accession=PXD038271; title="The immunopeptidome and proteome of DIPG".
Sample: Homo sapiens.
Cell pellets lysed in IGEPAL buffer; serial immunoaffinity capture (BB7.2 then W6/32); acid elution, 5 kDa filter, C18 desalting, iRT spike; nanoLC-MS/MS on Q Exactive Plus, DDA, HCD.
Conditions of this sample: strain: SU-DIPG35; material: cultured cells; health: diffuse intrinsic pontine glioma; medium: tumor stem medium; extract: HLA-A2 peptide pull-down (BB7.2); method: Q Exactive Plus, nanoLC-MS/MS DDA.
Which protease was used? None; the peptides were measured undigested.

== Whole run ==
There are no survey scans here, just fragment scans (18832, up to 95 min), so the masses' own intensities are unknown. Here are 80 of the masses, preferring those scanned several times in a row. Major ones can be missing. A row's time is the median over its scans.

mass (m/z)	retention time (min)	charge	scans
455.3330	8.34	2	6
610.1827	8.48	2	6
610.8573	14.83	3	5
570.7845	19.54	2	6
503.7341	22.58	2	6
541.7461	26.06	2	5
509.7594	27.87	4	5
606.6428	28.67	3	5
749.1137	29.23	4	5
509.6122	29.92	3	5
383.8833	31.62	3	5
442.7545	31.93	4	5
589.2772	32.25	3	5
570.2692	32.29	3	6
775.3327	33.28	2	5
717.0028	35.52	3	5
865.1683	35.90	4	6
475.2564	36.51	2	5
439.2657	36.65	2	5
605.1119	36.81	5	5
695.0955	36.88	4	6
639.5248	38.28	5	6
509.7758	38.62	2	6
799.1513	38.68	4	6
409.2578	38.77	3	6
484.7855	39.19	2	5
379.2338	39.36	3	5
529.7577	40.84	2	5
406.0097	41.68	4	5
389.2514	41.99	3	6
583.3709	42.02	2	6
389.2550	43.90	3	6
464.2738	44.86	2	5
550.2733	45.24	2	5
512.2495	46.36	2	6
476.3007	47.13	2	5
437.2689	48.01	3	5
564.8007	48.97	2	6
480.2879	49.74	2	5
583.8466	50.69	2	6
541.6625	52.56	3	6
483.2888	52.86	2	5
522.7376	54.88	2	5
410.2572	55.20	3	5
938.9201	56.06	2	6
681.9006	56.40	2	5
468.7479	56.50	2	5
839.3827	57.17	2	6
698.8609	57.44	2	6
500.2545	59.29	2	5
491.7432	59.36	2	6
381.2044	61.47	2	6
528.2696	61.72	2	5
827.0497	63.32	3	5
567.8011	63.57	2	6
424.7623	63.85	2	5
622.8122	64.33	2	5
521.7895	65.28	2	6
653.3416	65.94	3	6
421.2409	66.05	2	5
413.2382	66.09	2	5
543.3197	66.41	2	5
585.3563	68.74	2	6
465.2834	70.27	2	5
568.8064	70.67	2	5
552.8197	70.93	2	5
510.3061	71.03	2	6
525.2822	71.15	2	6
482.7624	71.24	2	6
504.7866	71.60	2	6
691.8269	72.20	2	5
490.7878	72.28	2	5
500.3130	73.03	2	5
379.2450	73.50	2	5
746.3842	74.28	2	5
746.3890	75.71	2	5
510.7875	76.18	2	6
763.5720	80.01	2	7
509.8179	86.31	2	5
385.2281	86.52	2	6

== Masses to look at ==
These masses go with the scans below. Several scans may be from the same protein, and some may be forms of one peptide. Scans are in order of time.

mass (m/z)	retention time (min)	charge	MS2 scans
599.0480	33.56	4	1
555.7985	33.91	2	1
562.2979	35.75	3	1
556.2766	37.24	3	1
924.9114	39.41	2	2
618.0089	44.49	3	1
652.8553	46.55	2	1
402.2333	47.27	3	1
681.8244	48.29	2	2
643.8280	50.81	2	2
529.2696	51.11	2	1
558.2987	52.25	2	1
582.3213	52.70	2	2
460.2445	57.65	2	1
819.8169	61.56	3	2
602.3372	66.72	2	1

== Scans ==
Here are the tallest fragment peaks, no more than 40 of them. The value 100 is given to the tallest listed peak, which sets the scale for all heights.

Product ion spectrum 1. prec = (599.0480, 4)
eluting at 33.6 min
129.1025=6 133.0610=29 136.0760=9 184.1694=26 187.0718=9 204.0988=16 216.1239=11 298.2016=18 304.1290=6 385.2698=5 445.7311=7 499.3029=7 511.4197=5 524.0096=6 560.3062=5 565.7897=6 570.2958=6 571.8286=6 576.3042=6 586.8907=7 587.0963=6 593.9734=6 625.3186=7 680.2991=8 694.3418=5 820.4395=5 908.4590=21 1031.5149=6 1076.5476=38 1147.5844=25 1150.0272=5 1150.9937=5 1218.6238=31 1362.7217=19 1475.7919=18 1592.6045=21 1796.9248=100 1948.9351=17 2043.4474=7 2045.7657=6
Possible identities: {"HVKVNGDASPAAAESGAKEELQAN": 0.90}
Annotation:
129.1025=6(unknown) 133.0610=29(y1) 136.0760=9(unknown) 184.1694=26(unknown) 187.0718=9(y2-NH3) 204.0988=16(y2) 216.1239=11(unknown) 298.2016=18(unknown) 304.1290=6(unknown) 385.2698=5(unknown) 445.7311=7(b9-H2O++) 499.3029=7(unknown) 511.4197=5(unknown) 524.0096=6(unknown) 560.3062=5(unknown) 565.7897=6(unknown) 570.2958=6(unknown) 571.8286=6(unknown) 576.3042=6(unknown) 586.8907=7(unknown) 587.0963=6(unknown) 593.9734=6(unknown) 625.3186=7(unknown) 680.2991=8(unknown) 694.3418=5(unknown) 820.4395=5(unknown) 908.4590=21(b9) 1031.5149=6(b21++) 1076.5476=38(b11) 1147.5844=25(b12) 1150.0272=5(unknown) 1150.9937=5(unknown) 1218.6238=31(b13) 1362.7217=19(unknown) 1475.7919=18(unknown) 1592.6045=21(unknown) 1796.9248=100(unknown) 1948.9351=17(b20) 2043.4474=7(unknown) 2045.7657=6(unknown)

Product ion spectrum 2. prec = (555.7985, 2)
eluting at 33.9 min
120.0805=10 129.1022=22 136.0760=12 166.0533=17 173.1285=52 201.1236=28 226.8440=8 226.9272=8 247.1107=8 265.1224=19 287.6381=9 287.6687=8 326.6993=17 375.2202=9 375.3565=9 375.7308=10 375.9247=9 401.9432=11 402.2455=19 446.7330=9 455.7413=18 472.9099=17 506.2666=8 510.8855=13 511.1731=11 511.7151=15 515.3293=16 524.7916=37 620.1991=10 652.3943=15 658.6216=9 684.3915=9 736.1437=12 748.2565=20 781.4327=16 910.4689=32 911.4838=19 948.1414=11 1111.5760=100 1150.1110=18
Possible identities: {"SLEEHIRQV": 0.99}
Annotation:
120.0805=10(unknown) 129.1022=22(unknown) 136.0760=12(unknown) 166.0533=17(unknown) 173.1285=52(a2) 201.1236=28(b2) 226.8440=8(unknown) 226.9272=8(unknown) 247.1107=8(unknown) 265.1224=19(unknown) 287.6381=9(unknown) 287.6687=8(unknown) 326.6993=17(y5++) 375.2202=9(unknown) 375.3565=9(unknown) 375.7308=10(unknown) 375.9247=9(unknown) 401.9432=11(unknown) 402.2455=19(y3) 446.7330=9(y7-H2O++) 455.7413=18(y7++) 472.9099=17(unknown) 506.2666=8(unknown) 510.8855=13(unknown) 511.1731=11(unknown) 511.7151=15(unknown) 515.3293=16(y4) 524.7916=37(unknown) 620.1991=10(unknown) 652.3943=15(y5) 658.6216=9(unknown) 684.3915=9(unknown) 736.1437=12(unknown) 748.2565=20(unknown) 781.4327=16(y6) 910.4689=32(y7) 911.4838=19(unknown) 948.1414=11(unknown) 1111.5760=100(unknown) 1150.1110=18(unknown)

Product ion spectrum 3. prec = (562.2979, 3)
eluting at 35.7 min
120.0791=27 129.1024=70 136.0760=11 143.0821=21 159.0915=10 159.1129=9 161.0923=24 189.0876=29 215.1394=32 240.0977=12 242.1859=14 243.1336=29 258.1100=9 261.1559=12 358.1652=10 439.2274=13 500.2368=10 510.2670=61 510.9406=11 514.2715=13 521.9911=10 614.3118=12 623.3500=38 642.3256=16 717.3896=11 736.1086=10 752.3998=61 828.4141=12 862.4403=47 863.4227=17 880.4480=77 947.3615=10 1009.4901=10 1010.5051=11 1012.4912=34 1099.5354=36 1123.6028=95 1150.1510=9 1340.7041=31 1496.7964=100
Possible identities: {"STGVIKSPSWQRPNQ": 0.99}
Annotation:
120.0791=27(unknown) 129.1024=70(unknown) 136.0760=11(unknown) 143.0821=21(unknown) 159.0915=10(Imm-W) 159.1129=9(unknown) 161.0923=24(a2) 189.0876=29(b2) 215.1394=32(unknown) 240.0977=12(unknown) 242.1859=14(unknown) 243.1336=29(unknown) 258.1100=9(unknown) 261.1559=12(unknown) 358.1652=10(y3) 439.2274=13(unknown) 500.2368=10(unknown) 510.2670=61(unknown) 510.9406=11(unknown) 514.2715=13(y4) 521.9911=10(unknown) 614.3118=12(y10++) 623.3500=38(unknown) 642.3256=16(y5) 717.3896=11(unknown) 736.1086=10(unknown) 752.3998=61(unknown) 828.4141=12(y6) 862.4403=47(unknown) 863.4227=17(unknown) 880.4480=77(unknown) 947.3615=10(unknown) 1009.4901=10(unknown) 1010.5051=11(unknown) 1012.4912=34(y8) 1099.5354=36(y9) 1123.6028=95(unknown) 1150.1510=9(unknown) 1340.7041=31(y11) 1496.7964=100(y13)

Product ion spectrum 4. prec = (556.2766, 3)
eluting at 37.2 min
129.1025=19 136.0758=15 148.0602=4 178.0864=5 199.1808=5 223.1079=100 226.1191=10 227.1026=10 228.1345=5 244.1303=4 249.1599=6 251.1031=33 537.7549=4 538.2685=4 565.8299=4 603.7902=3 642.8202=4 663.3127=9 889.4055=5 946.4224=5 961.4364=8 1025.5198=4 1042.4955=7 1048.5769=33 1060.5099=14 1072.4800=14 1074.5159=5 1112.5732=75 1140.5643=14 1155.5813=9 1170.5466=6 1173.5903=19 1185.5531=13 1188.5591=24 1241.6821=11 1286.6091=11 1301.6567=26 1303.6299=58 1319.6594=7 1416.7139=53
Possible identities: {"SYIYDRDPEGKVQP": 0.90}
Annotation:
129.1025=19(unknown) 136.0758=15(Imm-Y) 148.0602=4(unknown) 178.0864=5(unknown) 199.1808=5(unknown) 223.1079=100(a2) 226.1191=10(y2-H2O) 227.1026=10(y2-NH3) 228.1345=5(int. VQ) 244.1303=4(y2) 249.1599=6(unknown) 251.1031=33(b2) 537.7549=4(unknown) 538.2685=4(unknown) 565.8299=4(unknown) 603.7902=3(unknown) 642.8202=4(unknown) 663.3127=9(unknown) 889.4055=5(unknown) 946.4224=5(unknown) 961.4364=8(unknown) 1025.5198=4(unknown) 1042.4955=7(unknown) 1048.5769=33(unknown) 1060.5099=14(unknown) 1072.4800=14(unknown) 1074.5159=5(unknown) 1112.5732=75(unknown) 1140.5643=14(y10) 1155.5813=9(unknown) 1170.5466=6(unknown) 1173.5903=19(unknown) 1185.5531=13(unknown) 1188.5591=24(unknown) 1241.6821=11(unknown) 1286.6091=11(y11-NH3) 1301.6567=26(unknown) 1303.6299=58(y11) 1319.6594=7(unknown) 1416.7139=53(y12)

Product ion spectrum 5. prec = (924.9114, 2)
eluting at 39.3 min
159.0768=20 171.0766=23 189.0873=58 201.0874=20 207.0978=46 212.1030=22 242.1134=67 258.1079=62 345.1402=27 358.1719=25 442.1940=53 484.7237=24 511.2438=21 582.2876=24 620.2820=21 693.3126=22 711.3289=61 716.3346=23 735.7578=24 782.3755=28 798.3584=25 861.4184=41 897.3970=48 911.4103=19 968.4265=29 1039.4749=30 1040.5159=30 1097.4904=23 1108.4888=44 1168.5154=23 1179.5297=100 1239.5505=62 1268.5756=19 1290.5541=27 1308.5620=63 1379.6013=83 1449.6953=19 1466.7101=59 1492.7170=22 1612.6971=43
Possible identities: {"AEPGSPTAAEGEAASAASSTS": 0.99}
Annotation:
159.0768=20(unknown) 171.0766=23(unknown) 189.0873=58(y2-H2O) 201.0874=20(b2) 207.0978=46(y2) 212.1030=22(unknown) 242.1134=67(int. PGS) 258.1079=62(int. AEG) 345.1402=27(unknown) 358.1719=25(unknown) 442.1940=53(b5) 484.7237=24(unknown) 511.2438=21(unknown) 582.2876=24(unknown) 620.2820=21(unknown) 693.3126=22(unknown) 711.3289=61(b8) 716.3346=23(unknown) 735.7578=24(unknown) 782.3755=28(b9) 798.3584=25(unknown) 861.4184=41(unknown) 897.3970=48(unknown) 911.4103=19(b10) 968.4265=29(b11) 1039.4749=30(unknown) 1040.5159=30(unknown) 1097.4904=23(unknown) 1108.4888=44(unknown) 1168.5154=23(b13) 1179.5297=100(unknown) 1239.5505=62(b14) 1268.5756=19(unknown) 1290.5541=27(unknown) 1308.5620=63(b15-H2O) 1379.6013=83(b16-H2O) 1449.6953=19(unknown) 1466.7101=59(unknown) 1492.7170=22(unknown) 1612.6971=43(unknown)

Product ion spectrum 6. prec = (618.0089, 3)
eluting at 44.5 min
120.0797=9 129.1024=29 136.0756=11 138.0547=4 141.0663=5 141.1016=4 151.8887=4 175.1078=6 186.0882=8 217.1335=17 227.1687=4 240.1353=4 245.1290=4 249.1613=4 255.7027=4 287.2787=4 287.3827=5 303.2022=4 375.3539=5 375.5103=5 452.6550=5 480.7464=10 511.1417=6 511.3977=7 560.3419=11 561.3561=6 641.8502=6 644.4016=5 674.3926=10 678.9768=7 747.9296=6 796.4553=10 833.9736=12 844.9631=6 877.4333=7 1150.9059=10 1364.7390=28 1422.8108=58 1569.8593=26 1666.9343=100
Possible identities: {"ANPFGGASHAKGIVLEKVG": 0.90}
Annotation:
120.0797=9(Imm-F) 129.1024=29(unknown) 136.0756=11(unknown) 138.0547=4(unknown) 141.0663=5(unknown) 141.1016=4(unknown) 151.8887=4(unknown) 175.1078=6(y2) 186.0882=8(b2) 217.1335=17(int. PF-CO) 227.1687=4(unknown) 240.1353=4(unknown) 245.1290=4(int. PF) 249.1613=4(unknown) 255.7027=4(unknown) 287.2787=4(unknown) 287.3827=5(unknown) 303.2022=4(y3) 375.3539=5(unknown) 375.5103=5(unknown) 452.6550=5(unknown) 480.7464=10(unknown) 511.1417=6(unknown) 511.3977=7(unknown) 560.3419=11(unknown) 561.3561=6(unknown) 641.8502=6(unknown) 644.4016=5(y6) 674.3926=10(y14-H2O++) 678.9768=7(unknown) 747.9296=6(unknown) 796.4553=10(unknown) 833.9736=12(y17++) 844.9631=6(unknown) 877.4333=7(unknown) 1150.9059=10(unknown) 1364.7390=28(unknown) 1422.8108=58(y15) 1569.8593=26(y16) 1666.9343=100(y17)

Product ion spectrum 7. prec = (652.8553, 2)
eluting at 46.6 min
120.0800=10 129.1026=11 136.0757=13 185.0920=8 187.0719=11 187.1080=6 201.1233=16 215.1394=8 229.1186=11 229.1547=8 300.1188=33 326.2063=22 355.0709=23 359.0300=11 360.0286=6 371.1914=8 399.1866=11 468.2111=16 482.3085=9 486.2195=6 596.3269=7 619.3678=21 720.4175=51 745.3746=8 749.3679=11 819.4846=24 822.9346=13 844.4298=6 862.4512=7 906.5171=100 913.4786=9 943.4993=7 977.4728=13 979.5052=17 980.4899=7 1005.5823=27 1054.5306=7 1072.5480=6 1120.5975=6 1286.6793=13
Possible identities: {"[+42.0106]-AADVSVTHRPPL": 0.99}
Annotation:
120.0800=10(unknown) 129.1026=11(unknown) 136.0757=13(unknown) 185.0920=8(b2) 187.0719=11(int. AD) 187.1080=6(int. VS) 201.1233=16(int. VT) 215.1394=8(unknown) 229.1186=11(unknown) 229.1547=8(y2) 300.1188=33(b3) 326.2063=22(y3) 355.0709=23(unknown) 359.0300=11(unknown) 360.0286=6(unknown) 371.1914=8(a4) 399.1866=11(b4) 468.2111=16(b5-H2O) 482.3085=9(y4) 486.2195=6(b5) 596.3269=7(y11++) 619.3678=21(y5) 720.4175=51(y6) 745.3746=8(unknown) 749.3679=11(unknown) 819.4846=24(y7) 822.9346=13(unknown) 844.4298=6(unknown) 862.4512=7(unknown) 906.5171=100(y8) 913.4786=9(unknown) 943.4993=7(unknown) 977.4728=13(unknown) 979.5052=17(b9) 980.4899=7(unknown) 1005.5823=27(y9) 1054.5306=7(unknown) 1072.5480=6(unknown) 1120.5975=6(unknown) 1286.6793=13(unknown)

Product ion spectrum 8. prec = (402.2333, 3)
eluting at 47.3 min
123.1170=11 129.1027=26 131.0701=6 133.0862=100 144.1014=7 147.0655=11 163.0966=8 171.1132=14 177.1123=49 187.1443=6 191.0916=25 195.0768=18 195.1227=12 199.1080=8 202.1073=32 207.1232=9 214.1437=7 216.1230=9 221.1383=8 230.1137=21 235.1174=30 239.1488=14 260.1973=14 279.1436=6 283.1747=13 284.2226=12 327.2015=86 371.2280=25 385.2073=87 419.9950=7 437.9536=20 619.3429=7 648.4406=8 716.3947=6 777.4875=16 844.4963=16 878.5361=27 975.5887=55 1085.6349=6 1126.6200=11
Possible identities: {"TQPTEFKIKL": 0.99}
Annotation:
123.1170=11(unknown) 129.1027=26(unknown) 131.0701=6(unknown) 133.0862=100(unknown) 144.1014=7(unknown) 147.0655=11(unknown) 163.0966=8(unknown) 171.1132=14(unknown) 177.1123=49(unknown) 187.1443=6(y3++) 191.0916=25(unknown) 195.0768=18(unknown) 195.1227=12(unknown) 199.1080=8(unknown) 202.1073=32(unknown) 207.1232=9(unknown) 214.1437=7(unknown) 216.1230=9(unknown) 221.1383=8(unknown) 230.1137=21(b2) 235.1174=30(unknown) 239.1488=14(unknown) 260.1973=14(y2) 279.1436=6(unknown) 283.1747=13(unknown) 284.2226=12(unknown) 327.2015=86(unknown) 371.2280=25(unknown) 385.2073=87(unknown) 419.9950=7(unknown) 437.9536=20(unknown) 619.3429=7(unknown) 648.4406=8(y5) 716.3947=6(unknown) 777.4875=16(y6) 844.4963=16(unknown) 878.5361=27(y7) 975.5887=55(y8) 1085.6349=6(y9-H2O) 1126.6200=11(unknown)

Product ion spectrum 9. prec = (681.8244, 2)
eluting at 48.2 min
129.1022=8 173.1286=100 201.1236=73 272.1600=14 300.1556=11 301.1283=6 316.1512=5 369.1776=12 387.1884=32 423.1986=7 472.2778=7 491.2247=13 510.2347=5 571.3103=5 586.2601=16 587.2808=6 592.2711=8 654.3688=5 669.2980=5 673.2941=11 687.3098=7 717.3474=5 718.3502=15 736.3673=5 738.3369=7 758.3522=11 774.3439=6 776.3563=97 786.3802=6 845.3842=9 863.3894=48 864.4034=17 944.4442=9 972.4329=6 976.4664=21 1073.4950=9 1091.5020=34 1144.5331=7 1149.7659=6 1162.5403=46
Possible identities: {"SLADLSPSTHYTA": 0.99}
Annotation:
129.1022=8(unknown) 173.1286=100(a2) 201.1236=73(b2) 272.1600=14(b3) 300.1556=11(int. LAD) 301.1283=6(int. HY) 316.1512=5(int. DLS) 369.1776=12(b4-H2O) 387.1884=32(b4) 423.1986=7(int. PSTH) 472.2778=7(unknown) 491.2247=13(y4) 510.2347=5(unknown) 571.3103=5(unknown) 586.2601=16(int. PSTHY) 587.2808=6(unknown) 592.2711=8(y5) 654.3688=5(unknown) 669.2980=5(unknown) 673.2941=11(unknown) 687.3098=7(int. PSTHYT) 717.3474=5(unknown) 718.3502=15(unknown) 736.3673=5(unknown) 738.3369=7(unknown) 758.3522=11(y7-H2O) 774.3439=6(unknown) 776.3563=97(y7) 786.3802=6(unknown) 845.3842=9(y8-H2O) 863.3894=48(y8) 864.4034=17(unknown) 944.4442=9(unknown) 972.4329=6(unknown) 976.4664=21(y9) 1073.4950=9(y10-H2O) 1091.5020=34(y10) 1144.5331=7(y11-H2O) 1149.7659=6(unknown) 1162.5403=46(y11)

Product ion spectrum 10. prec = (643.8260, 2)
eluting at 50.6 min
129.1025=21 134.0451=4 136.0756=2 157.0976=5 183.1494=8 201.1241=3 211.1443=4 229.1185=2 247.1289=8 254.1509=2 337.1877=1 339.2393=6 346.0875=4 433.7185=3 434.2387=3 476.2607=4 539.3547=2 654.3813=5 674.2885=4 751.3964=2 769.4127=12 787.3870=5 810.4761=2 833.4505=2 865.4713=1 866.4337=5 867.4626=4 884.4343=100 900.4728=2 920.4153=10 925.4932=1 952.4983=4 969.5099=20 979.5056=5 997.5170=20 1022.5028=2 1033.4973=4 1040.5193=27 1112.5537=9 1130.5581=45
Possible identities: {"PIKSLDDDLDGV": 0.80, "GVPIKSLDDDLD": 0.10}
More than one peptide fits the precursor and some of the fragments.
Annotation, taking the likeliest candidate:
129.1025=21(unknown) 134.0451=4(unknown) 136.0756=2(unknown) 157.0976=5(y2-H2O) 183.1494=8(a2) 201.1241=3(int. SL) 211.1443=4(b2) 229.1185=2(int. LD) 247.1289=8(unknown) 254.1509=2(unknown) 337.1877=1(unknown) 339.2393=6(b3) 346.0875=4(int. DDD) 433.7185=3(b8-H2O++) 434.2387=3(unknown) 476.2607=4(unknown) 539.3547=2(b5) 654.3813=5(b6) 674.2885=4(unknown) 751.3964=2(b7-H2O) 769.4127=12(b7) 787.3870=5(unknown) 810.4761=2(unknown) 833.4505=2(unknown) 865.4713=1(unknown) 866.4337=5(b8-H2O) 867.4626=4(unknown) 884.4343=100(b8) 900.4728=2(unknown) 920.4153=10(unknown) 925.4932=1(unknown) 952.4983=4(unknown) 969.5099=20(unknown) 979.5056=5(b9-H2O) 997.5170=20(b9) 1022.5028=2(unknown) 1033.4973=4(unknown) 1040.5193=27(unknown) 1112.5537=9(b10) 1130.5581=45(unknown)

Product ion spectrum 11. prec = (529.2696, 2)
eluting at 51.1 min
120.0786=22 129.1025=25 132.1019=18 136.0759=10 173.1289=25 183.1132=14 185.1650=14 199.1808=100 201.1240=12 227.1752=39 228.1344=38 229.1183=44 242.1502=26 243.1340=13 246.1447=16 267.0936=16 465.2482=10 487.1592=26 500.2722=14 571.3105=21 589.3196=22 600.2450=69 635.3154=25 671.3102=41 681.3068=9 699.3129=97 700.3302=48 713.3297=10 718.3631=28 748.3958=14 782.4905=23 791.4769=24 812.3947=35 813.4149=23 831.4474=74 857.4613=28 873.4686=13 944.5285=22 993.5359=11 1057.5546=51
Possible identities: {"SM[+15.9949]HDLVLQV": 0.99}
Annotation:
120.0786=22(unknown) 129.1025=25(unknown) 132.1019=18(unknown) 136.0759=10(unknown) 173.1289=25(unknown) 183.1132=14(unknown) 185.1650=14(unknown) 199.1808=100(unknown) 201.1240=12(unknown) 227.1752=39(unknown) 228.1344=38(y2-H2O) 229.1183=44(y2-NH3) 242.1502=26(unknown) 243.1340=13(unknown) 246.1447=16(y2) 267.0936=16(unknown) 465.2482=10(int. HDLV) 487.1592=26(b4) 500.2722=14(unknown) 571.3105=21(unknown) 589.3196=22(unknown) 600.2450=69(b5) 635.3154=25(b6-CH4SO) 671.3102=41(unknown) 681.3068=9(b6-H2O) 699.3129=97(b6) 700.3302=48(unknown) 713.3297=10(unknown) 718.3631=28(unknown) 748.3958=14(b7-CH4SO) 782.4905=23(unknown) 791.4769=24(unknown) 812.3947=35(b7) 813.4149=23(unknown) 831.4474=74(unknown) 857.4613=28(unknown) 873.4686=13(unknown) 944.5285=22(unknown) 993.5359=11(unknown) 1057.5546=51(unknown)

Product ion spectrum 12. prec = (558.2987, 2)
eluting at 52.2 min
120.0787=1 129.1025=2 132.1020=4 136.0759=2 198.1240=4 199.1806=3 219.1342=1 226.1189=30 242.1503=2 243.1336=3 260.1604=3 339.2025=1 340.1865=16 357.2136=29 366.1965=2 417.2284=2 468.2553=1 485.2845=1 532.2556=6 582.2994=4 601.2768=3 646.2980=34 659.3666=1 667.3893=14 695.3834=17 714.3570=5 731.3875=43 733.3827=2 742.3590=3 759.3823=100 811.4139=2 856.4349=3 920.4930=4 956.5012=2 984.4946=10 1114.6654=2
Possible identities: {"RLM[+15.9949]DNLPQL": 0.99}
Annotation:
120.0787=1(unknown) 129.1025=2(unknown) 132.1020=4(y1) 136.0759=2(unknown) 198.1240=4(int. PQ-CO) 199.1806=3(unknown) 219.1342=1(unknown) 226.1189=30(int. PQ) 242.1503=2(y2-H2O) 243.1336=3(y2-NH3) 260.1604=3(y2) 339.2025=1(y3-H2O) 340.1865=16(y3-NH3) 357.2136=29(y3) 366.1965=2(unknown) 417.2284=2(b3) 468.2553=1(b4-CH4SO) 485.2845=1(unknown) 532.2556=6(b4) 582.2994=4(b5-CH4SO) 601.2768=3(unknown) 646.2980=34(b5) 659.3666=1(unknown) 667.3893=14(unknown) 695.3834=17(b6-CH4SO) 714.3570=5(unknown) 731.3875=43(a6) 733.3827=2(unknown) 742.3590=3(b6-NH3) 759.3823=100(b6) 811.4139=2(unknown) 856.4349=3(b7) 920.4930=4(b8-CH4SO) 956.5012=2(a8) 984.4946=10(b8) 1114.6654=2(unknown)

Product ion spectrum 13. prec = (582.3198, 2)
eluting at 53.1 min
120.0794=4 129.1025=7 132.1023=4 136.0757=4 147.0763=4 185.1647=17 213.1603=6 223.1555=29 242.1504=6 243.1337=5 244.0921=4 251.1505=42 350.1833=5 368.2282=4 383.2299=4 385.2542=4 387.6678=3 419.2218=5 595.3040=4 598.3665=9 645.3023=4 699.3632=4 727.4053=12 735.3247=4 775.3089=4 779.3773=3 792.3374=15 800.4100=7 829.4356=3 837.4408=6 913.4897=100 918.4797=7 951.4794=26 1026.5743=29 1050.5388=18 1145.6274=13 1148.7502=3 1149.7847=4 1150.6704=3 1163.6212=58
Possible identities: {"HLWENVPRI": 0.99}
Annotation:
120.0794=4(unknown) 129.1025=7(unknown) 132.1023=4(y1) 136.0757=4(unknown) 147.0763=4(unknown) 185.1647=17(unknown) 213.1603=6(unknown) 223.1555=29(a2) 242.1504=6(unknown) 243.1337=5(unknown) 244.0921=4(int. EN) 251.1505=42(b2) 350.1833=5(unknown) 368.2282=4(y3-NH3) 383.2299=4(unknown) 385.2542=4(y3) 387.6678=3(unknown) 419.2218=5(b3-H2O) 595.3040=4(unknown) 598.3665=9(y5) 645.3023=4(unknown) 699.3632=4(unknown) 727.4053=12(y6) 735.3247=4(unknown) 775.3089=4(unknown) 779.3773=3(b6) 792.3374=15(unknown) 800.4100=7(unknown) 829.4356=3(unknown) 837.4408=6(unknown) 913.4897=100(y7) 918.4797=7(unknown) 951.4794=26(unknown) 1026.5743=29(y8) 1050.5388=18(unknown) 1145.6274=13(unknown) 1148.7502=3(unknown) 1149.7847=4(unknown) 1150.6704=3(unknown) 1163.6212=58(unknown)

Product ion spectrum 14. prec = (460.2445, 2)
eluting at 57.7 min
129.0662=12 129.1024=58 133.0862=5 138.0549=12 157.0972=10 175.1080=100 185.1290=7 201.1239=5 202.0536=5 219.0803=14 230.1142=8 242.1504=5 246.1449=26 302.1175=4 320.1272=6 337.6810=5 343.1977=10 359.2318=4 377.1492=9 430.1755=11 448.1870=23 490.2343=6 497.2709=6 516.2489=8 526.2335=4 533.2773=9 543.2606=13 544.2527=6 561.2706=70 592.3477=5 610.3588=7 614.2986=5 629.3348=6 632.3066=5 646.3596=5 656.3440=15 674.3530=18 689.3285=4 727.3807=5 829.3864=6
Possible identities: {"AM[+15.9949]TQLLAGV": 0.99}
Annotation:
129.0662=12(int. AG) 129.1024=58(unknown) 133.0862=5(unknown) 138.0549=12(unknown) 157.0972=10(y2-H2O) 175.1080=100(y2) 185.1290=7(int. LA) 201.1239=5(unknown) 202.0536=5(unknown) 219.0803=14(b2) 230.1142=8(int. TQ) 242.1504=5(int. QL) 246.1449=26(y3) 302.1175=4(b3-H2O) 320.1272=6(b3) 337.6810=5(unknown) 343.1977=10(int. TQL) 359.2318=4(y4) 377.1492=9(int. M[+15.9949]TQ) 430.1755=11(b4-H2O) 448.1870=23(b4) 490.2343=6(int. M[+15.9949]TQL) 497.2709=6(b5-CH4SO) 516.2489=8(unknown) 526.2335=4(unknown) 533.2773=9(a5) 543.2606=13(b5-H2O) 544.2527=6(unknown) 561.2706=70(b5) 592.3477=5(unknown) 610.3588=7(b6-CH4SO) 614.2986=5(unknown) 629.3348=6(unknown) 632.3066=5(unknown) 646.3596=5(a6) 656.3440=15(b6-H2O) 674.3530=18(b6) 689.3285=4(unknown) 727.3807=5(b7-H2O) 829.3864=6(unknown)

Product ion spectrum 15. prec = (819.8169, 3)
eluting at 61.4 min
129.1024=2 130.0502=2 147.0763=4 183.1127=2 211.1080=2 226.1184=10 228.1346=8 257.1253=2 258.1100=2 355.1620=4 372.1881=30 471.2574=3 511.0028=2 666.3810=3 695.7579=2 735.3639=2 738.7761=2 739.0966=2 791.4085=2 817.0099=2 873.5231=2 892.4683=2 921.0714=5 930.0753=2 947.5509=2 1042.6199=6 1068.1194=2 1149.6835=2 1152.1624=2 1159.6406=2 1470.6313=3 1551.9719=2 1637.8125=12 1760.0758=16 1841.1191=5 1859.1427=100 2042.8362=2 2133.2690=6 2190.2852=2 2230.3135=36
Possible identities: {"INPPIGTVTPALKLTKTIQVPQQ": 0.90}
Annotation:
129.1024=2(unknown) 130.0502=2(y1-NH3) 147.0763=4(y1) 183.1127=2(unknown) 211.1080=2(b2-NH3) 226.1184=10(int. PQ) 228.1346=8(b2) 257.1253=2(y2-H2O) 258.1100=2(y2-NH3) 355.1620=4(y3-NH3) 372.1881=30(y3) 471.2574=3(y4) 511.0028=2(unknown) 666.3810=3(unknown) 695.7579=2(unknown) 735.3639=2(unknown) 738.7761=2(unknown) 739.0966=2(unknown) 791.4085=2(unknown) 817.0099=2(unknown) 873.5231=2(b17++) 892.4683=2(unknown) 921.0714=5(b18-H2O++) 930.0753=2(b18++) 947.5509=2(unknown) 1042.6199=6(unknown) 1068.1194=2(unknown) 1149.6835=2(unknown) 1152.1624=2(unknown) 1159.6406=2(unknown) 1470.6313=3(unknown) 1551.9719=2(unknown) 1637.8125=12(unknown) 1760.0758=16(unknown) 1841.1191=5(b18-H2O) 1859.1427=100(b18) 2042.8362=2(unknown) 2133.2690=6(y20) 2190.2852=2(unknown) 2230.3135=36(y21)

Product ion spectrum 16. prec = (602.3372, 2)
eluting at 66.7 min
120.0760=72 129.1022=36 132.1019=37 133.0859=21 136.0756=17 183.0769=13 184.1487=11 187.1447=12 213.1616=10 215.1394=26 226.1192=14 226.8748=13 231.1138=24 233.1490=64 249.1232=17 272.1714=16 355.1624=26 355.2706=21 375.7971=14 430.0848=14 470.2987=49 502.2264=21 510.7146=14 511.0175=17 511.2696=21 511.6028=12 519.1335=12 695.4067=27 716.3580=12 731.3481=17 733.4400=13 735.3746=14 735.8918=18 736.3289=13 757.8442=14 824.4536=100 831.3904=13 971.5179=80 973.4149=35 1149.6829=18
Possible identities: {"KLLDPQEFTL": 0.99}
Annotation:
120.0760=72(unknown) 129.1022=36(unknown) 132.1019=37(y1) 133.0859=21(unknown) 136.0756=17(unknown) 183.0769=13(unknown) 184.1487=11(unknown) 187.1447=12(unknown) 213.1616=10(unknown) 215.1394=26(y2-H2O) 226.1192=14(int. PQ) 226.8748=13(unknown) 231.1138=24(int. FT-H2O) 233.1490=64(y2) 249.1232=17(int. FT) 272.1714=16(unknown) 355.1624=26(int. PQE) 355.2706=21(b3) 375.7971=14(unknown) 430.0848=14(unknown) 470.2987=49(b4) 502.2264=21(int. PQEF) 510.7146=14(unknown) 511.0175=17(unknown) 511.2696=21(unknown) 511.6028=12(unknown) 519.1335=12(unknown) 695.4067=27(b6) 716.3580=12(y6-H2O) 731.3481=17(unknown) 733.4400=13(unknown) 735.3746=14(unknown) 735.8918=18(unknown) 736.3289=13(unknown) 757.8442=14(unknown) 824.4536=100(b7) 831.3904=13(y7-H2O) 971.5179=80(b8) 973.4149=35(unknown) 1149.6829=18(unknown)

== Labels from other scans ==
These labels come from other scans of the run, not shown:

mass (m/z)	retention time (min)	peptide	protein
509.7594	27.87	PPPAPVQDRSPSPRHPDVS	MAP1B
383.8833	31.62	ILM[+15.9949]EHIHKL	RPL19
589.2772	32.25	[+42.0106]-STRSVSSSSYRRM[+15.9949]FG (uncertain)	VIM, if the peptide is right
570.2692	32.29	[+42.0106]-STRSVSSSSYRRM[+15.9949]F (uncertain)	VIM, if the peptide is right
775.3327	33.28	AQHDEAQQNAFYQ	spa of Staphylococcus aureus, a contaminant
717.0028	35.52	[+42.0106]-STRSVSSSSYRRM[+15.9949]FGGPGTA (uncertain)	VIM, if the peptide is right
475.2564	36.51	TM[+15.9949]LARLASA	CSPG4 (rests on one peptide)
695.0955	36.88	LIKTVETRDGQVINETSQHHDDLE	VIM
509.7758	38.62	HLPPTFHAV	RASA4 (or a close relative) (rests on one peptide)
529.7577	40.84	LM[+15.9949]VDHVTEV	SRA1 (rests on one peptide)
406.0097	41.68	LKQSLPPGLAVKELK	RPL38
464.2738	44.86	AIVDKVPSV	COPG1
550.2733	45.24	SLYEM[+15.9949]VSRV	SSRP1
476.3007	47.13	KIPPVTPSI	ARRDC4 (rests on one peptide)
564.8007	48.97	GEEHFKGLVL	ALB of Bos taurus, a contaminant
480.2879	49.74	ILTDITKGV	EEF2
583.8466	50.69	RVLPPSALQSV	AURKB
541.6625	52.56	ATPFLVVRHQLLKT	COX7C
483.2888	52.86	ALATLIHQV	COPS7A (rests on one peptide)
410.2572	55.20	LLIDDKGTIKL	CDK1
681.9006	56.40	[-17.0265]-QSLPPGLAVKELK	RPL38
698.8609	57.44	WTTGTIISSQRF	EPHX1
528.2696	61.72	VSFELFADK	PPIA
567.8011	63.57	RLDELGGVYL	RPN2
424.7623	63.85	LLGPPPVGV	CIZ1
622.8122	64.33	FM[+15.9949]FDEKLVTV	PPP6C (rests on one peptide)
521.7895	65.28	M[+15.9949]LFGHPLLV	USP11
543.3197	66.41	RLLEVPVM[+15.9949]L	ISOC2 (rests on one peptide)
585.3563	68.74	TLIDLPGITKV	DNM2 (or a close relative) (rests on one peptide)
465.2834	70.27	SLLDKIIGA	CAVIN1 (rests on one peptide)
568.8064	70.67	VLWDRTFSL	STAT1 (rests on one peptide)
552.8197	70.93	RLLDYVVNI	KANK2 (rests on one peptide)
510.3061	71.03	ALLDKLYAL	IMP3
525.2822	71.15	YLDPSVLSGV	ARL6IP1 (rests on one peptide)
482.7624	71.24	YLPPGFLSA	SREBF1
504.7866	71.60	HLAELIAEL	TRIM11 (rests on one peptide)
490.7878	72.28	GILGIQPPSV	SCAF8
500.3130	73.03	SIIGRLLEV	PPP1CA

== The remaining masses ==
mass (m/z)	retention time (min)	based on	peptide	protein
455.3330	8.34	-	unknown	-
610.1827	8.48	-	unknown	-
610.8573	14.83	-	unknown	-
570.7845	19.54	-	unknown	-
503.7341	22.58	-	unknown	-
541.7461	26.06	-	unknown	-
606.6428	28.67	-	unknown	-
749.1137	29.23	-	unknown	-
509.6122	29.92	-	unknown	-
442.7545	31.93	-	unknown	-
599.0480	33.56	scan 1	HVKVNGDASPAAAESGAKEELQAN	MARCKS
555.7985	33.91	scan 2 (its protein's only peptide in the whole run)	SLEEHIRQV	ZNF521 (rests on one peptide)
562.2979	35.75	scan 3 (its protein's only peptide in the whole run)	STGVIKSPSWQRPNQ	PDLIM5 (rests on one peptide)
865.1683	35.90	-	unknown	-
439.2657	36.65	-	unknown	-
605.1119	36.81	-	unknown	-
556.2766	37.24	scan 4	SYIYDRDPEGKVQP	CRIP2
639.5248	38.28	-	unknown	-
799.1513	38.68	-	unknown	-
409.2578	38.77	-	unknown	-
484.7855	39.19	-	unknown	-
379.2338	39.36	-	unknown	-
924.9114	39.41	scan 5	AEPGSPTAAEGEAASAASSTS	MARCKS
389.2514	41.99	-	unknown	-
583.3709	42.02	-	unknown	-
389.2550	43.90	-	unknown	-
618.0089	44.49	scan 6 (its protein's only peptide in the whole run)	ANPFGGASHAKGIVLEKVG	RPS23 (rests on one peptide)
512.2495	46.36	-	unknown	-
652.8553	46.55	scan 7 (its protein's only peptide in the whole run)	[+42.0106]-AADVSVTHRPPL	RAVER1 (rests on one peptide)
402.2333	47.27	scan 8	TQPTEFKIKL	POLDIP3
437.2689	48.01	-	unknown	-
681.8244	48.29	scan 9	SLADLSPSTHYTA	TNC
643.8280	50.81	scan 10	PIKSLDDDLDGV (uncertain)	-
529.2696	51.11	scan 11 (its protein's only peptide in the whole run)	SM[+15.9949]HDLVLQV	SCARA3 (rests on one peptide)
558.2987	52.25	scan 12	RLM[+15.9949]DNLPQL	IL17RD
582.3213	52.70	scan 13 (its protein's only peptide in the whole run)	HLWENVPRI	FAM227B (rests on one peptide)
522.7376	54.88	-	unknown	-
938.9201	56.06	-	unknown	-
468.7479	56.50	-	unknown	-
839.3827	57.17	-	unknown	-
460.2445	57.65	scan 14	AM[+15.9949]TQLLAGV	TNC
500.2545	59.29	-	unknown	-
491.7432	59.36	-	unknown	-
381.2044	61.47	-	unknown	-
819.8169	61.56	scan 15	INPPIGTVTPALKLTKTIQVPQQ	POLDIP3
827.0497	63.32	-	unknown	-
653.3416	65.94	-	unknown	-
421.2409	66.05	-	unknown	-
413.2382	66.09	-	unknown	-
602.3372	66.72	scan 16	KLLDPQEFTL	TNC
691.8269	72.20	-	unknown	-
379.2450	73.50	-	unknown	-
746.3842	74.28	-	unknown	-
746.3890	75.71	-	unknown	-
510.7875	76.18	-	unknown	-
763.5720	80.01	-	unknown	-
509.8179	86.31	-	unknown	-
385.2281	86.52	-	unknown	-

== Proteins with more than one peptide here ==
- Scans 1 and 5: 2 peptides of Myristoylated alanine-rich C-kinase substrate (MARCKS, P29966). These scans cover residues 38-61 and 114-134 of its 332 residues.
- Scans 8 and 15: 2 peptides of Polymerase delta-interacting protein 3 (POLDIP3, Q9BY77). These scans cover residues 132-154 and 412-421 of its 421 residues.
- Scans 9, 14 and 16: 3 peptides of Tenascin (TNC, P24821). These scans cover residues 3-11, 1568-1577 and 1941-1953 of its 2201 residues.